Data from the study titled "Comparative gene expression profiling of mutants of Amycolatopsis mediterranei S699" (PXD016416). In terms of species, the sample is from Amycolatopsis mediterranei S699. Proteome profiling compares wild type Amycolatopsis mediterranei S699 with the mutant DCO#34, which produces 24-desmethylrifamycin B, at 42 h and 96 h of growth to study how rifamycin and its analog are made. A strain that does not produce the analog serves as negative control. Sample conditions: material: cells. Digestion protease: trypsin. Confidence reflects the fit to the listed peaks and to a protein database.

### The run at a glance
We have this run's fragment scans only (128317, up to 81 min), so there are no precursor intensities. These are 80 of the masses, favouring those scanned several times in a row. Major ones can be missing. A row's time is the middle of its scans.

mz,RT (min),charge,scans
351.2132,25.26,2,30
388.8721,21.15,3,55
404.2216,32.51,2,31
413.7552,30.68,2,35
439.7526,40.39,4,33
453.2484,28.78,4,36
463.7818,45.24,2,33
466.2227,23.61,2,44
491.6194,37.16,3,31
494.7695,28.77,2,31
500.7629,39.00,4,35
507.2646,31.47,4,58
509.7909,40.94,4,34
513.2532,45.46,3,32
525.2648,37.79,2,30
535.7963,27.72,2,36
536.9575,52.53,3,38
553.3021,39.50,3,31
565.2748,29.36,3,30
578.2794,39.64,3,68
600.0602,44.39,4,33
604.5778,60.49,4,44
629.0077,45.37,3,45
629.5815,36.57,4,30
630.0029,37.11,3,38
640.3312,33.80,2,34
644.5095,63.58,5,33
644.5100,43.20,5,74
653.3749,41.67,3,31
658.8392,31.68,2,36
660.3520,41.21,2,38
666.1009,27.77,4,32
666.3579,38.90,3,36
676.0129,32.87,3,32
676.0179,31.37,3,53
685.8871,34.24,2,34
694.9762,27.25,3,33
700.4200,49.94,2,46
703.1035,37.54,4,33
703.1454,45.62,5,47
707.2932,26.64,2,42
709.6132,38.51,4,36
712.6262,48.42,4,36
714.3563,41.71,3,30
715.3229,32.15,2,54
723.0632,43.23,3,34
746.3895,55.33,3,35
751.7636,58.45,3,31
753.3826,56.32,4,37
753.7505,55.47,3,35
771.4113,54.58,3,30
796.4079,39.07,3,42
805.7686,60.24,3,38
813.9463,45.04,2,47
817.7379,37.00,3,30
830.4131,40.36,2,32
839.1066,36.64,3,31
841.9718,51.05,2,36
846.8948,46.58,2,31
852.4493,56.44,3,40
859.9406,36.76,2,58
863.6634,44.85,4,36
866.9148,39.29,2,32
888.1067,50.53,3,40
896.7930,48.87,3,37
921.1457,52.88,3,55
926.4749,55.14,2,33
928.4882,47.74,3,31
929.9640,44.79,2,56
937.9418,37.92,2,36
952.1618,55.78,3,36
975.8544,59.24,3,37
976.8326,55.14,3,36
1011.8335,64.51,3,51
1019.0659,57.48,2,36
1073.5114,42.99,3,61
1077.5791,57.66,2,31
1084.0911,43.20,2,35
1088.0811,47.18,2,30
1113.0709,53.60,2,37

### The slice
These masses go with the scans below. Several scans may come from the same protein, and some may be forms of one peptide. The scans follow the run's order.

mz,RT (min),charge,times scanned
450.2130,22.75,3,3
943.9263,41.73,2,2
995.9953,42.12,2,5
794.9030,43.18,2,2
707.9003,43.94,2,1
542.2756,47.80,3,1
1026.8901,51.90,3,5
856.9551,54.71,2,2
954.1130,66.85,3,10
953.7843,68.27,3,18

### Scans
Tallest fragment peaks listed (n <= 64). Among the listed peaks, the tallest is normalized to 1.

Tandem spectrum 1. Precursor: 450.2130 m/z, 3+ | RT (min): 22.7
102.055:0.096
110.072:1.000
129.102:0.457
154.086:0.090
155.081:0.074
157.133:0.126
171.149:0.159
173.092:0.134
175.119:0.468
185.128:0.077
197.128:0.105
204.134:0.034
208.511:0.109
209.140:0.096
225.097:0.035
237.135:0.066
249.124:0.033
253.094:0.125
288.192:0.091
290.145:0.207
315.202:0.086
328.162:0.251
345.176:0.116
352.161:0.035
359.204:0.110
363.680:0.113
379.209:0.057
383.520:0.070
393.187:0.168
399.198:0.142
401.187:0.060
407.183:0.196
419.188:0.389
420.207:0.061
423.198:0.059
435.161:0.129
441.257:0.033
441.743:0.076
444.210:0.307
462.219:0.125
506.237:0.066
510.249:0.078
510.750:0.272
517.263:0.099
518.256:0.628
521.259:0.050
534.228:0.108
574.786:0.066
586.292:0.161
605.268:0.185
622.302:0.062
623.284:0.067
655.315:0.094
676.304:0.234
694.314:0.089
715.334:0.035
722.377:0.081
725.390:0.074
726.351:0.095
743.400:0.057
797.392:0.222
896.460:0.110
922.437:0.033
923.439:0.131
What it could be: {"EADHVAAHVEDR": 0.99}
Protein: Oxidoreductase (RAM_36210, A0A9R0P3T6)
Fragment ions:
102.055:0.096 "a1"
110.072:1.000 "imm H"
129.102:0.457 "?"
154.086:0.090 "?"
155.081:0.074 "?"
157.133:0.126 "?"
171.149:0.159 "?"
173.092:0.134 "a2"
175.119:0.468 "y1"
185.128:0.077 "?"
197.128:0.105 "?"
204.134:0.034 "?"
208.511:0.109 "?"
209.140:0.096 "int HV-CO"
225.097:0.035 "int DH-CO"
237.135:0.066 "int HV"
249.124:0.033 "?"
253.094:0.125 "int DH"
288.192:0.091 "?"
290.145:0.207 "y2"
315.202:0.086 "?"
328.162:0.251 "y5^2"
345.176:0.116 "y9^3"
352.161:0.035 "int DHV"
359.204:0.110 "?"
363.680:0.113 "y6^2"
379.209:0.057 "int HVAA"
383.520:0.070 "y10^3"
393.187:0.168 "?"
399.198:0.142 "y7^2"
401.187:0.060 "?"
407.183:0.196 "b8-H2O^2"
419.188:0.389 "y3"
420.207:0.061 "?"
423.198:0.059 "int ADHV"
435.161:0.129 "b4-H2O"
441.257:0.033 "?"
441.743:0.076 "?"
444.210:0.307 "p-H2O^3"
462.219:0.125 "?"
506.237:0.066 "?"
510.249:0.078 "?"
510.750:0.272 "?"
517.263:0.099 "y9^2"
518.256:0.628 "y4"
521.259:0.050 "?"
534.228:0.108 "b5-H2O"
574.786:0.066 "?"
586.292:0.161 "?"
605.268:0.185 "b6-H2O"
622.302:0.062 "?"
623.284:0.067 "b6"
655.315:0.094 "y5"
676.304:0.234 "b7-H2O"
694.314:0.089 "b7"
715.334:0.035 "?"
722.377:0.081 "?"
725.390:0.074 "?"
726.351:0.095 "y6"
743.400:0.057 "?"
797.392:0.222 "y7"
896.460:0.110 "y8"
922.437:0.033 "?"
923.439:0.131 "?"

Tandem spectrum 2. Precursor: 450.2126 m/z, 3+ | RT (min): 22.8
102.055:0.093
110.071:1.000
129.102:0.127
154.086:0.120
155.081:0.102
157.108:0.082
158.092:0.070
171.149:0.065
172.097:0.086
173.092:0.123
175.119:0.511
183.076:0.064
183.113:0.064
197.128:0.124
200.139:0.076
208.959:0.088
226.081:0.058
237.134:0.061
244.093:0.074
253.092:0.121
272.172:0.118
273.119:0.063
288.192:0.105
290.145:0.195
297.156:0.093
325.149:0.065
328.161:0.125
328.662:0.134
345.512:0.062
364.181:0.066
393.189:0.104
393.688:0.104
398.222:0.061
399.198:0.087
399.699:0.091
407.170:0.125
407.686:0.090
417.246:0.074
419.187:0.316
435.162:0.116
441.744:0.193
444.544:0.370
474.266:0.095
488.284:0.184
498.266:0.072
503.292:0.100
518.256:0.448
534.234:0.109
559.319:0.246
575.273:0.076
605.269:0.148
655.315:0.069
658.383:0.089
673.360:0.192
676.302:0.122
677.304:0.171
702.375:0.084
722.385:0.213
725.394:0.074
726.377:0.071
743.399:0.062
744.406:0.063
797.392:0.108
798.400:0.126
Same precursor as scan 1 and at about the same time. Shared peaks include that scan's y1, y2, y3, y4, y5, y5^2, y7 and y7^2.
What it could be: {"EADHVAAHVEDR": 0.99}
Protein: Oxidoreductase (RAM_36210, A0A9R0P3T6)
Fragment ions:
102.055:0.093 "a1"
110.071:1.000 "imm H"
129.102:0.127 "?"
154.086:0.120 "?"
155.081:0.102 "?"
157.108:0.082 "y1-H2O"
158.092:0.070 "y1-NH3"
171.149:0.065 "?"
172.097:0.086 "?"
173.092:0.123 "a2"
175.119:0.511 "y1"
183.076:0.064 "b2-H2O"
183.113:0.064 "?"
197.128:0.124 "?"
200.139:0.076 "?"
208.959:0.088 "?"
226.081:0.058 "?"
237.134:0.061 "int HV"
244.093:0.074 "?"
253.092:0.121 "int DH"
272.172:0.118 "?"
273.119:0.063 "y2-NH3"
288.192:0.105 "?"
290.145:0.195 "y2"
297.156:0.093 "?"
325.149:0.065 "?"
328.161:0.125 "y5^2"
328.662:0.134 "?"
345.512:0.062 "?"
364.181:0.066 "?"
393.189:0.104 "?"
393.688:0.104 "?"
398.222:0.061 "?"
399.198:0.087 "y7^2"
399.699:0.091 "?"
407.170:0.125 "?"
407.686:0.090 "?"
417.246:0.074 "?"
419.187:0.316 "y3"
435.162:0.116 "b4-H2O"
441.744:0.193 "?"
444.544:0.370 "?"
474.266:0.095 "?"
488.284:0.184 "?"
498.266:0.072 "?"
503.292:0.100 "?"
518.256:0.448 "y4"
534.234:0.109 "b5-H2O"
559.319:0.246 "?"
575.273:0.076 "?"
605.269:0.148 "b6-H2O"
655.315:0.069 "y5"
658.383:0.089 "?"
673.360:0.192 "?"
676.302:0.122 "b7-H2O"
677.304:0.171 "?"
702.375:0.084 "?"
722.385:0.213 "?"
725.394:0.074 "?"
726.377:0.071 "?"
743.399:0.062 "?"
744.406:0.063 "?"
797.392:0.108 "y7"
798.400:0.126 "?"

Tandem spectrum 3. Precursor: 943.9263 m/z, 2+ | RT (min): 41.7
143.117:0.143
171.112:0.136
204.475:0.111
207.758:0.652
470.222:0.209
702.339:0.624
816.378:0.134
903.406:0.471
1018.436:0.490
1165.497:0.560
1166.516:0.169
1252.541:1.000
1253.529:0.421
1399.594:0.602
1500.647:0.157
What it could be: {"AVDTTFSFDSNPEETAR": 0.99}
Protein: Oxidoreductase (RAM_36210, A0A9R0P3T6)
Fragment ions:
143.117:0.143 "a2"
171.112:0.136 "b2"
204.475:0.111 "?"
207.758:0.652 "?"
470.222:0.209 "b5-H2O"
702.339:0.624 "y6"
816.378:0.134 "y7"
903.406:0.471 "y8"
1018.436:0.490 "y9"
1165.497:0.560 "y10"
1166.516:0.169 "?"
1252.541:1.000 "y11"
1253.529:0.421 "?"
1399.594:0.602 "y12"
1500.647:0.157 "y13"

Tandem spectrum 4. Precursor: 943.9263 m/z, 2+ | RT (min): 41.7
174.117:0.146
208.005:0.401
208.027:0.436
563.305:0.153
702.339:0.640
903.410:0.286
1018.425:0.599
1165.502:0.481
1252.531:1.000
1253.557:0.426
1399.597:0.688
The same precursor as scan 3 and at about the same time. The peaks in common include scan 3's y6, y8, y9, y10, y11 and y12.
What it could be: {"AVDTTFSFDSNPEETAR": 0.90}
Protein: Oxidoreductase (RAM_36210, A0A9R0P3T6)
Fragment ions:
174.117:0.146 "?"
208.005:0.401 "?"
208.027:0.436 "?"
563.305:0.153 "?"
702.339:0.640 "y6"
903.410:0.286 "y8"
1018.425:0.599 "y9"
1165.502:0.481 "y10"
1252.531:1.000 "y11"
1253.557:0.426 "?"
1399.597:0.688 "y12"

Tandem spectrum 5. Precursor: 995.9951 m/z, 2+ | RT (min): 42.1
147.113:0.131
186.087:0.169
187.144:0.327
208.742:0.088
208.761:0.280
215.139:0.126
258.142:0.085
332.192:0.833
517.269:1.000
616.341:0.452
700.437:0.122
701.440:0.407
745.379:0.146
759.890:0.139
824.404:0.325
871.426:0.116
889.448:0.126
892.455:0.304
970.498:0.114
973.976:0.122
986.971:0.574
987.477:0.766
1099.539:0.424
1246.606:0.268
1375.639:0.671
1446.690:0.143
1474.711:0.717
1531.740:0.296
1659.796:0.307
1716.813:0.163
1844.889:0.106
What it could be: {"SLEENARVEFE[Carbamidomethyl]IGQGQK": 0.10, "SLEENARVE[Carbamidomethyl]FEIGQGQK": 0.05, "SLE[Carbamidomethyl]ENARVEFEIGQGQK": 0.05, "SLEE[Carbamidomethyl]NARVEFEIGQGQK": 0.05, "other": 0.75}
Positional isomers that this scan does not fully resolve.
Protein: Cold shock protein CspA (RAM_01740, A0A9R0NQM7), if the peptide is right
Fragment ions for the first candidate:
147.113:0.131 "y1"
186.087:0.169 "int NA"
187.144:0.327 "?"
208.742:0.088 "?"
208.761:0.280 "?"
215.139:0.126 "?"
258.142:0.085 "y2-NH3"
332.192:0.833 "y3"
517.269:1.000 "y5"
616.341:0.452 "?"
700.437:0.122 "?"
701.440:0.407 "?"
745.379:0.146 "?"
759.890:0.139 "?"
824.404:0.325 "?"
871.426:0.116 "?"
889.448:0.126 "?"
892.455:0.304 "?"
970.498:0.114 "?"
973.976:0.122 "?"
986.971:0.574 "?"
987.477:0.766 "p-NH3^2"
1099.539:0.424 "?"
1246.606:0.268 "?"
1375.639:0.671 "?"
1446.690:0.143 "?"
1474.711:0.717 "b12"
1531.740:0.296 "b13"
1659.796:0.307 "b14"
1716.813:0.163 "b15"
1844.889:0.106 "b16"

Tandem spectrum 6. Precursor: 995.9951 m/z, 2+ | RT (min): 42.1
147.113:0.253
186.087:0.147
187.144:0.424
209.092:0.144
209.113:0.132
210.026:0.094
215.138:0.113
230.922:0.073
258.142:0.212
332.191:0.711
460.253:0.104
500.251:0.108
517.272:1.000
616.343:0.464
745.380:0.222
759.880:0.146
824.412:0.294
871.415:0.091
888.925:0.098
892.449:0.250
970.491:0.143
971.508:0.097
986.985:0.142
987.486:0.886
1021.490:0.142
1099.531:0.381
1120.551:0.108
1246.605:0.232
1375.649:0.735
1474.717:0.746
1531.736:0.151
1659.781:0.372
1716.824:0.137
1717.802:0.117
What it could be: {"[Carbamidomethyl]-SLEENARVEFEIGQGQK": 0.10, "SLEENARVEFE[Carbamidomethyl]IGQGQK": 0.05, "SLEENARVE[Carbamidomethyl]FEIGQGQK": 0.05, "SLE[Carbamidomethyl]ENARVEFEIGQGQK": 0.05, "other": 0.75}
Positional isomers that this scan does not fully resolve.
Protein: Cold shock protein CspA (RAM_01740, A0A9R0NQM7), if the peptide is right
Fragment ions for the first candidate:
147.113:0.253 "y1"
186.087:0.147 "int NA"
187.144:0.424 "?"
209.092:0.144 "?"
209.113:0.132 "?"
210.026:0.094 "?"
215.138:0.113 "?"
230.922:0.073 "?"
258.142:0.212 "b2"
332.191:0.711 "y3"
460.253:0.104 "y4"
500.251:0.108 "y5-NH3"
517.272:1.000 "y5"
616.343:0.464 "?"
745.380:0.222 "?"
759.880:0.146 "?"
824.412:0.294 "?"
871.415:0.091 "?"
888.925:0.098 "?"
892.449:0.250 "?"
970.491:0.143 "?"
971.508:0.097 "?"
986.985:0.142 "p-H2O^2"
987.486:0.886 "p-NH3^2"
1021.490:0.142 "?"
1099.531:0.381 "?"
1120.551:0.108 "?"
1246.605:0.232 "?"
1375.649:0.735 "?"
1474.717:0.746 "b12"
1531.736:0.151 "b13"
1659.781:0.372 "b14"
1716.824:0.137 "b15"
1717.802:0.117 "?"

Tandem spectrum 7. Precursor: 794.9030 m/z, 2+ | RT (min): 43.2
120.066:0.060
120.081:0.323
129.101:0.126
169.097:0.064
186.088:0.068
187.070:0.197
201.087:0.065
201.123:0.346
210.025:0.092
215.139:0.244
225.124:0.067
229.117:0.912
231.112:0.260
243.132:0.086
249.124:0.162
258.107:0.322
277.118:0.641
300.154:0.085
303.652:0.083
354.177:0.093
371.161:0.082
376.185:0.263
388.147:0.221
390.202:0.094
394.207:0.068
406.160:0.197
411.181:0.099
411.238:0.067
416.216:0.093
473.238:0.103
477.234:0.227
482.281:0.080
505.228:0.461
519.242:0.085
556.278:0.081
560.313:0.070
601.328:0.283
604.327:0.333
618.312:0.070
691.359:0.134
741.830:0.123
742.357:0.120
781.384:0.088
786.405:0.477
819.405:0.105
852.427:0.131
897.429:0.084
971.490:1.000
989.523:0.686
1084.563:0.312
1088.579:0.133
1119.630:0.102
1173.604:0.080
What it could be: {"VEFEIGQGQKGPQAT": 0.99}
Protein: Cold shock protein CspA (RAM_01740, A0A9R0NQM7)
Fragment ions:
120.066:0.060 "y1"
120.081:0.323 "imm F"
129.101:0.126 "?"
169.097:0.064 "?"
186.088:0.068 "int GQ"
187.070:0.197 "?"
201.087:0.065 "?"
201.123:0.346 "a2"
210.025:0.092 "?"
215.139:0.244 "int EI-CO"
225.124:0.067 "int EI-H2O"
229.117:0.912 "b2"
231.112:0.260 "?"
243.132:0.086 "int EI"
249.124:0.162 "int EF-CO"
258.107:0.322 "?"
277.118:0.641 "int EF"
300.154:0.085 "int EIG"
303.652:0.083 "?"
354.177:0.093 "int GPQA"
371.161:0.082 "?"
376.185:0.263 "b3"
388.147:0.221 "int EFE-H2O"
390.202:0.094 "int FEI"
394.207:0.068 "?"
406.160:0.197 "int EFE"
411.181:0.099 "?"
411.238:0.067 "?"
416.216:0.093 "y4"
473.238:0.103 "y5"
477.234:0.227 "y10-H2O^2"
482.281:0.080 "?"
505.228:0.461 "b4"
519.242:0.085 "int EFEI"
556.278:0.081 "?"
560.313:0.070 "?"
601.328:0.283 "y6"
604.327:0.333 "?"
618.312:0.070 "b5"
691.359:0.134 "?"
741.830:0.123 "?"
742.357:0.120 "?"
781.384:0.088 "?"
786.405:0.477 "y8"
819.405:0.105 "?"
852.427:0.131 "?"
897.429:0.084 "y9-NH3"
971.490:1.000 "y10"
989.523:0.686 "?"
1084.563:0.312 "y11"
1088.579:0.133 "?"
1119.630:0.102 "?"
1173.604:0.080 "b11"

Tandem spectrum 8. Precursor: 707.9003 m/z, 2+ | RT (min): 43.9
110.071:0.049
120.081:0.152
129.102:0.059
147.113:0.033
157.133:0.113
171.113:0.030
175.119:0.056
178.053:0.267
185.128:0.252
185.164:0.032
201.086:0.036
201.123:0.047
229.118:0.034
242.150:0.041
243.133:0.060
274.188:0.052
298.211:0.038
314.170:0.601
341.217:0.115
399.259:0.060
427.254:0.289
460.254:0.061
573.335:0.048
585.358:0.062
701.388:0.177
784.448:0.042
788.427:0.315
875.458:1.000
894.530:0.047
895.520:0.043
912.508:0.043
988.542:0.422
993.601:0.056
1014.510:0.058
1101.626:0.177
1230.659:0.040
What it could be: {"LAELISSGAIGEVR": 0.99}
Protein: Oxidoreductase (RAM_36210, A0A9R0P3T6)
Fragment ions:
110.071:0.049 "?"
120.081:0.152 "?"
129.102:0.059 "?"
147.113:0.033 "?"
157.133:0.113 "a2"
171.113:0.030 "int IG"
175.119:0.056 "y1"
178.053:0.267 "?"
185.128:0.252 "b2"
185.164:0.032 "?"
201.086:0.036 "int AE"
201.123:0.047 "int IS"
229.118:0.034 "int EV"
242.150:0.041 "int GAI"
243.133:0.060 "int EL"
274.188:0.052 "y2"
298.211:0.038 "?"
314.170:0.601 "b3"
341.217:0.115 "?"
399.259:0.060 "a4"
427.254:0.289 "b4"
460.254:0.061 "y4"
573.335:0.048 "y5"
585.358:0.062 "?"
701.388:0.177 "y7"
784.448:0.042 "?"
788.427:0.315 "y8"
875.458:1.000 "y9"
894.530:0.047 "?"
895.520:0.043 "?"
912.508:0.043 "?"
988.542:0.422 "y10"
993.601:0.056 "?"
1014.510:0.058 "?"
1101.626:0.177 "y11"
1230.659:0.040 "y12"

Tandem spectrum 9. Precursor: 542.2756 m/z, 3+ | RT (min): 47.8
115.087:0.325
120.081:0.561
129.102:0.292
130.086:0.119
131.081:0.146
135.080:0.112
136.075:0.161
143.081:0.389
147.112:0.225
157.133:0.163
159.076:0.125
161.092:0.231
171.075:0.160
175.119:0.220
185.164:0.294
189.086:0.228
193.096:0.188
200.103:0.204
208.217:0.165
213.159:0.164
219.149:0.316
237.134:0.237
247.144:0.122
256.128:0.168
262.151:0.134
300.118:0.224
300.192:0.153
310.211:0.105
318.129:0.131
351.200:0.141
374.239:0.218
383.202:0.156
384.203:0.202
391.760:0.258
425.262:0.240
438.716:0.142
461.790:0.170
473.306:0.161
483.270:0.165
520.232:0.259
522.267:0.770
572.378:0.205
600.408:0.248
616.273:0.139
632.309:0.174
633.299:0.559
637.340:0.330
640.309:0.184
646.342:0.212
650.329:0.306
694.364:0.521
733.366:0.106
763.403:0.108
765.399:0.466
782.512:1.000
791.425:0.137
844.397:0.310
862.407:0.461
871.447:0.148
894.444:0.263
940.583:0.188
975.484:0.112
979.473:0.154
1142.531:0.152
What it could be: {"VFVHYSEIQGNGFK": 0.99}
Protein: Cold shock protein CspA (RAM_01740, A0A9R0NQM7)
Fragment ions:
115.087:0.325 "?"
120.081:0.561 "imm F"
129.102:0.292 "y1-H2O"
130.086:0.119 "y1-NH3"
131.081:0.146 "?"
135.080:0.112 "?"
136.075:0.161 "imm Y"
143.081:0.389 "?"
147.112:0.225 "y1"
157.133:0.163 "?"
159.076:0.125 "?"
161.092:0.231 "?"
171.075:0.160 "?"
175.119:0.220 "?"
185.164:0.294 "?"
189.086:0.228 "?"
193.096:0.188 "?"
200.103:0.204 "?"
208.217:0.165 "?"
213.159:0.164 "?"
219.149:0.316 "a2"
237.134:0.237 "?"
247.144:0.122 "b2"
256.128:0.168 "?"
262.151:0.134 "?"
300.118:0.224 "?"
300.192:0.153 "?"
310.211:0.105 "?"
318.129:0.131 "?"
351.200:0.141 "y3"
374.239:0.218 "?"
383.202:0.156 "?"
384.203:0.202 "int FVH"
391.760:0.258 "?"
425.262:0.240 "?"
438.716:0.142 "?"
461.790:0.170 "?"
473.306:0.161 "?"
483.270:0.165 "b4"
520.232:0.259 "?"
522.267:0.770 "y5"
572.378:0.205 "?"
600.408:0.248 "?"
616.273:0.139 "?"
632.309:0.174 "?"
633.299:0.559 "y6-NH3"
637.340:0.330 "?"
640.309:0.184 "y11^2"
646.342:0.212 "b5"
650.329:0.306 "y6"
694.364:0.521 "?"
733.366:0.106 "b6"
763.403:0.108 "y7"
765.399:0.466 "?"
782.512:1.000 "?"
791.425:0.137 "?"
844.397:0.310 "b7-H2O"
862.407:0.461 "b7"
871.447:0.148 "?"
894.444:0.263 "?"
940.583:0.188 "?"
975.484:0.112 "b8"
979.473:0.154 "y9"
1142.531:0.152 "y10"

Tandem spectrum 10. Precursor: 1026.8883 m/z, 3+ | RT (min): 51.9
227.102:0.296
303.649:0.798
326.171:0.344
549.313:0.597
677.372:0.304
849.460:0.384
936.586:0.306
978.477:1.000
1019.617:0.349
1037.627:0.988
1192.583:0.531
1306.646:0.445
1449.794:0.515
What it could be: {"KPGVSQIILTPAGGEPEVIDVEATQGVFAR": 0.60, "other": 0.40}
Protein: Oxidoreductase (RAM_36210, A0A9R0P3T6), if the peptide is right
Fragment ions:
227.102:0.296 "int EP"
303.649:0.798 "?"
326.171:0.344 "int PEV"
549.313:0.597 "y5"
677.372:0.304 "y6"
849.460:0.384 "y8"
936.586:0.306 "b9"
978.477:1.000 "?"
1019.617:0.349 "b10-H2O"
1037.627:0.988 "b10"
1192.583:0.531 "y11"
1306.646:0.445 "?"
1449.794:0.515 "?"

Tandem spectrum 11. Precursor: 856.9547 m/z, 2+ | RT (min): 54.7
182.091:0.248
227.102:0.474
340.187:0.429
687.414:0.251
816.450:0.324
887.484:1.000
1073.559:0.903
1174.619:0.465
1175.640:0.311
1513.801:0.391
What it could be: {"QAPELTWAETLANLR": 0.90}
Protein: Oxidoreductase (RAM_36210, A0A9R0P3T6)
Fragment ions:
182.091:0.248 "b2-H2O"
227.102:0.474 "int PE"
340.187:0.429 "int PEL"
687.414:0.251 "y6"
816.450:0.324 "y7"
887.484:1.000 "y8"
1073.559:0.903 "y9"
1174.619:0.465 "y10"
1175.640:0.311 "?"
1513.801:0.391 "y13"

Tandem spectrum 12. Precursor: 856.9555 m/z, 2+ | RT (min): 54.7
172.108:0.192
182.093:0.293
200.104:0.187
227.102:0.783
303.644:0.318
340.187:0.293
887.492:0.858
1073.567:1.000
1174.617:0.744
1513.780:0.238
Same precursor as scan 11 and at about the same time. Shared peaks include scan 11's y8, y9, y10 and y13.
What it could be: {"QAPELTWAETLANLR": 0.90}
Protein: Oxidoreductase (RAM_36210, A0A9R0P3T6)
Fragment ions:
172.108:0.192 "a2"
182.093:0.293 "b2-H2O"
200.104:0.187 "b2"
227.102:0.783 "int PE"
303.644:0.318 "?"
340.187:0.293 "int PEL"
887.492:0.858 "y8"
1073.567:1.000 "y9"
1174.617:0.744 "y10"
1513.780:0.238 "y13"

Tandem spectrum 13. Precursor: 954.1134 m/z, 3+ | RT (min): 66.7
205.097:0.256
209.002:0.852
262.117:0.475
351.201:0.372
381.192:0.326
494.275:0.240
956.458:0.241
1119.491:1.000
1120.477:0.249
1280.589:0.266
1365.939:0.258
What it could be: {"GFGFITPDNGGGDVFVHYSEIQGN[Deamidated]GFK": 0.60, "other": 0.40}
Protein: Cold shock protein CspA (RAM_01740, A0A9R0NQM7), if the peptide is right
Fragment ions:
205.097:0.256 "b2"
209.002:0.852 "?"
262.117:0.475 "b3"
351.201:0.372 "y3"
381.192:0.326 "?"
494.275:0.240 "?"
956.458:0.241 "y18^2"
1119.491:1.000 "y21^2"
1120.477:0.249 "?"
1280.589:0.266 "y11"
1365.939:0.258 "?"

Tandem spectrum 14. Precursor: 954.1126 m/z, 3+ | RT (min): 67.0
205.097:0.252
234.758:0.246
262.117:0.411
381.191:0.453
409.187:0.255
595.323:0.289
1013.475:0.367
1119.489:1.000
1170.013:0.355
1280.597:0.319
What it could be: {"GFGFITPDNGGGDVFVHYSEIQGN[Deamidated]GFK": 0.80, "GFGFITPDN[Deamidated]GGGDVFVHYSEIQGNGFK": 0.05, "GFGFITPDNGGGDVFVHYSEIQ[Deamidated]GNGFK": 0.05}
Positional isomers that this scan does not fully resolve.
Protein: Cold shock protein CspA (RAM_01740, A0A9R0NQM7)
Fragment ions for the first candidate:
205.097:0.252 "b2"
234.758:0.246 "?"
262.117:0.411 "b3"
381.191:0.453 "a4"
409.187:0.255 "b4"
595.323:0.289 "?"
1013.475:0.367 "y19^2"
1119.489:1.000 "y21^2"
1170.013:0.355 "y22^2"
1280.597:0.319 "y11"

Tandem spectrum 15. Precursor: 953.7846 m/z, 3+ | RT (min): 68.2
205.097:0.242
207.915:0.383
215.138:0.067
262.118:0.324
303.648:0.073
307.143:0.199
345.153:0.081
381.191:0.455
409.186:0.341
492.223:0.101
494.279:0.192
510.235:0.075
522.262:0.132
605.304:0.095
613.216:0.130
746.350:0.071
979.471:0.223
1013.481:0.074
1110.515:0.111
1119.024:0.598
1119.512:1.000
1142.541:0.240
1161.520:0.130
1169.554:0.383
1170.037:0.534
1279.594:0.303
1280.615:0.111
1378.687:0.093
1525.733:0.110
What it could be: {"GFGFITPDNGGGDVFVHYSEIQGNGFK": 0.90}
Protein: Cold shock protein CspA (RAM_01740, A0A9R0NQM7)
Fragment ions:
205.097:0.242 "b2"
207.915:0.383 "?"
215.138:0.067 "int IT"
262.118:0.324 "b3"
303.648:0.073 "?"
307.143:0.199 "?"
345.153:0.081 "?"
381.191:0.455 "a4"
409.186:0.341 "b4"
492.223:0.101 "?"
494.279:0.192 "a5"
510.235:0.075 "?"
522.262:0.132 "b5"
605.304:0.095 "b6-H2O"
613.216:0.130 "?"
746.350:0.071 "?"
979.471:0.223 "y9"
1013.481:0.074 "?"
1110.515:0.111 "y21-NH3^2"
1119.024:0.598 "y21^2"
1119.512:1.000 "?"
1142.541:0.240 "y10"
1161.520:0.130 "?"
1169.554:0.383 "b22^2"
1170.037:0.534 "?"
1279.594:0.303 "y11"
1280.615:0.111 "?"
1378.687:0.093 "y12"
1525.733:0.110 "y13"

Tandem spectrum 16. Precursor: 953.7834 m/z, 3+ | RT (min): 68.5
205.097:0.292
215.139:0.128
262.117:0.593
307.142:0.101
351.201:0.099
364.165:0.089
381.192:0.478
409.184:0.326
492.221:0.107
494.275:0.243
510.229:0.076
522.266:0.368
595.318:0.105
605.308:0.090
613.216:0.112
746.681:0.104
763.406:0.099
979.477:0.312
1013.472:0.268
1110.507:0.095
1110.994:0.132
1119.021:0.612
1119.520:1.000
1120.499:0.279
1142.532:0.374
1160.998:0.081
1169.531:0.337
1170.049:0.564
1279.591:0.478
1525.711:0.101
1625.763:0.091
Same precursor as scan 15 and at about the same time. The peaks in common include scan 15's b4, b5, b22^2, y9, y10, y11, y13 and y21^2.
What it could be: {"GFGFITPDNGGGDVFVHYSEIQGNGFK": 0.90}
Protein: Cold shock protein CspA (RAM_01740, A0A9R0NQM7)
Fragment ions:
205.097:0.292 "b2"
215.139:0.128 "int IT"
262.117:0.593 "b3"
307.142:0.101 "?"
351.201:0.099 "y3"
364.165:0.089 "?"
381.192:0.478 "a4"
409.184:0.326 "b4"
492.221:0.107 "?"
494.275:0.243 "a5"
510.229:0.076 "?"
522.266:0.368 "b5"
595.318:0.105 "?"
605.308:0.090 "b6-H2O"
613.216:0.112 "?"
746.681:0.104 "?"
763.406:0.099 "y7"
979.477:0.312 "y9"
1013.472:0.268 "?"
1110.507:0.095 "y21-NH3^2"
1110.994:0.132 "?"
1119.021:0.612 "y21^2"
1119.520:1.000 "y21^2+i"
1120.499:0.279 "b12"
1142.532:0.374 "y10"
1160.998:0.081 "b22-NH3^2"
1169.531:0.337 "b22^2"
1170.049:0.564 "?"
1279.591:0.478 "y11"
1525.711:0.101 "y13"
1625.763:0.091 "?"

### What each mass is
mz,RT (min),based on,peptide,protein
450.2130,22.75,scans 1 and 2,EADHVAAHVEDR,Oxidoreductase (A0A9R0P3T6)
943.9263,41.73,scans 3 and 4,AVDTTFSFDSNPEETAR,Oxidoreductase (A0A9R0P3T6)
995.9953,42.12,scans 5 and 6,[Carbamidomethyl]-SLEENARVEFEIGQGQK (only a guess),"Cold shock protein CspA (A0A9R0NQM7), if the peptide is right"
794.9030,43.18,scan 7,VEFEIGQGQKGPQAT,Cold shock protein CspA (A0A9R0NQM7)
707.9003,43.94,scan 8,LAELISSGAIGEVR,Oxidoreductase (A0A9R0P3T6)
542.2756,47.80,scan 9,VFVHYSEIQGNGFK,Cold shock protein CspA (A0A9R0NQM7)
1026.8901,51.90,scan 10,KPGVSQIILTPAGGEPEVIDVEATQGVFAR (uncertain),"Oxidoreductase (A0A9R0P3T6), if the peptide is right"
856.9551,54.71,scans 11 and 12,QAPELTWAETLANLR,Oxidoreductase (A0A9R0P3T6)
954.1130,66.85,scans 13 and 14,GFGFITPDNGGGDVFVHYSEIQGN[Deamidated]GFK (site uncertain),Cold shock protein CspA (A0A9R0NQM7)
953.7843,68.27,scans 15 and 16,GFGFITPDNGGGDVFVHYSEIQGNGFK,Cold shock protein CspA (A0A9R0NQM7)

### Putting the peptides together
- Scans 1, 2, 3, 4, 8, 11 and 12: 4 peptides of Oxidoreductase (RAM_36210, A0A9R0P3T6). These scans cover residues 134-164 and 297-323 of its 338 residues. Scan 10 may belong here too.
- Scans 7, 9, 14, 15 and 16: 3 peptides of Cold shock protein CspA (RAM_01740, A0A9R0NQM7). These scans cover residues 14-40 and 48-62 of its 67 residues. Scans 5, 6 and 13 may belong here too.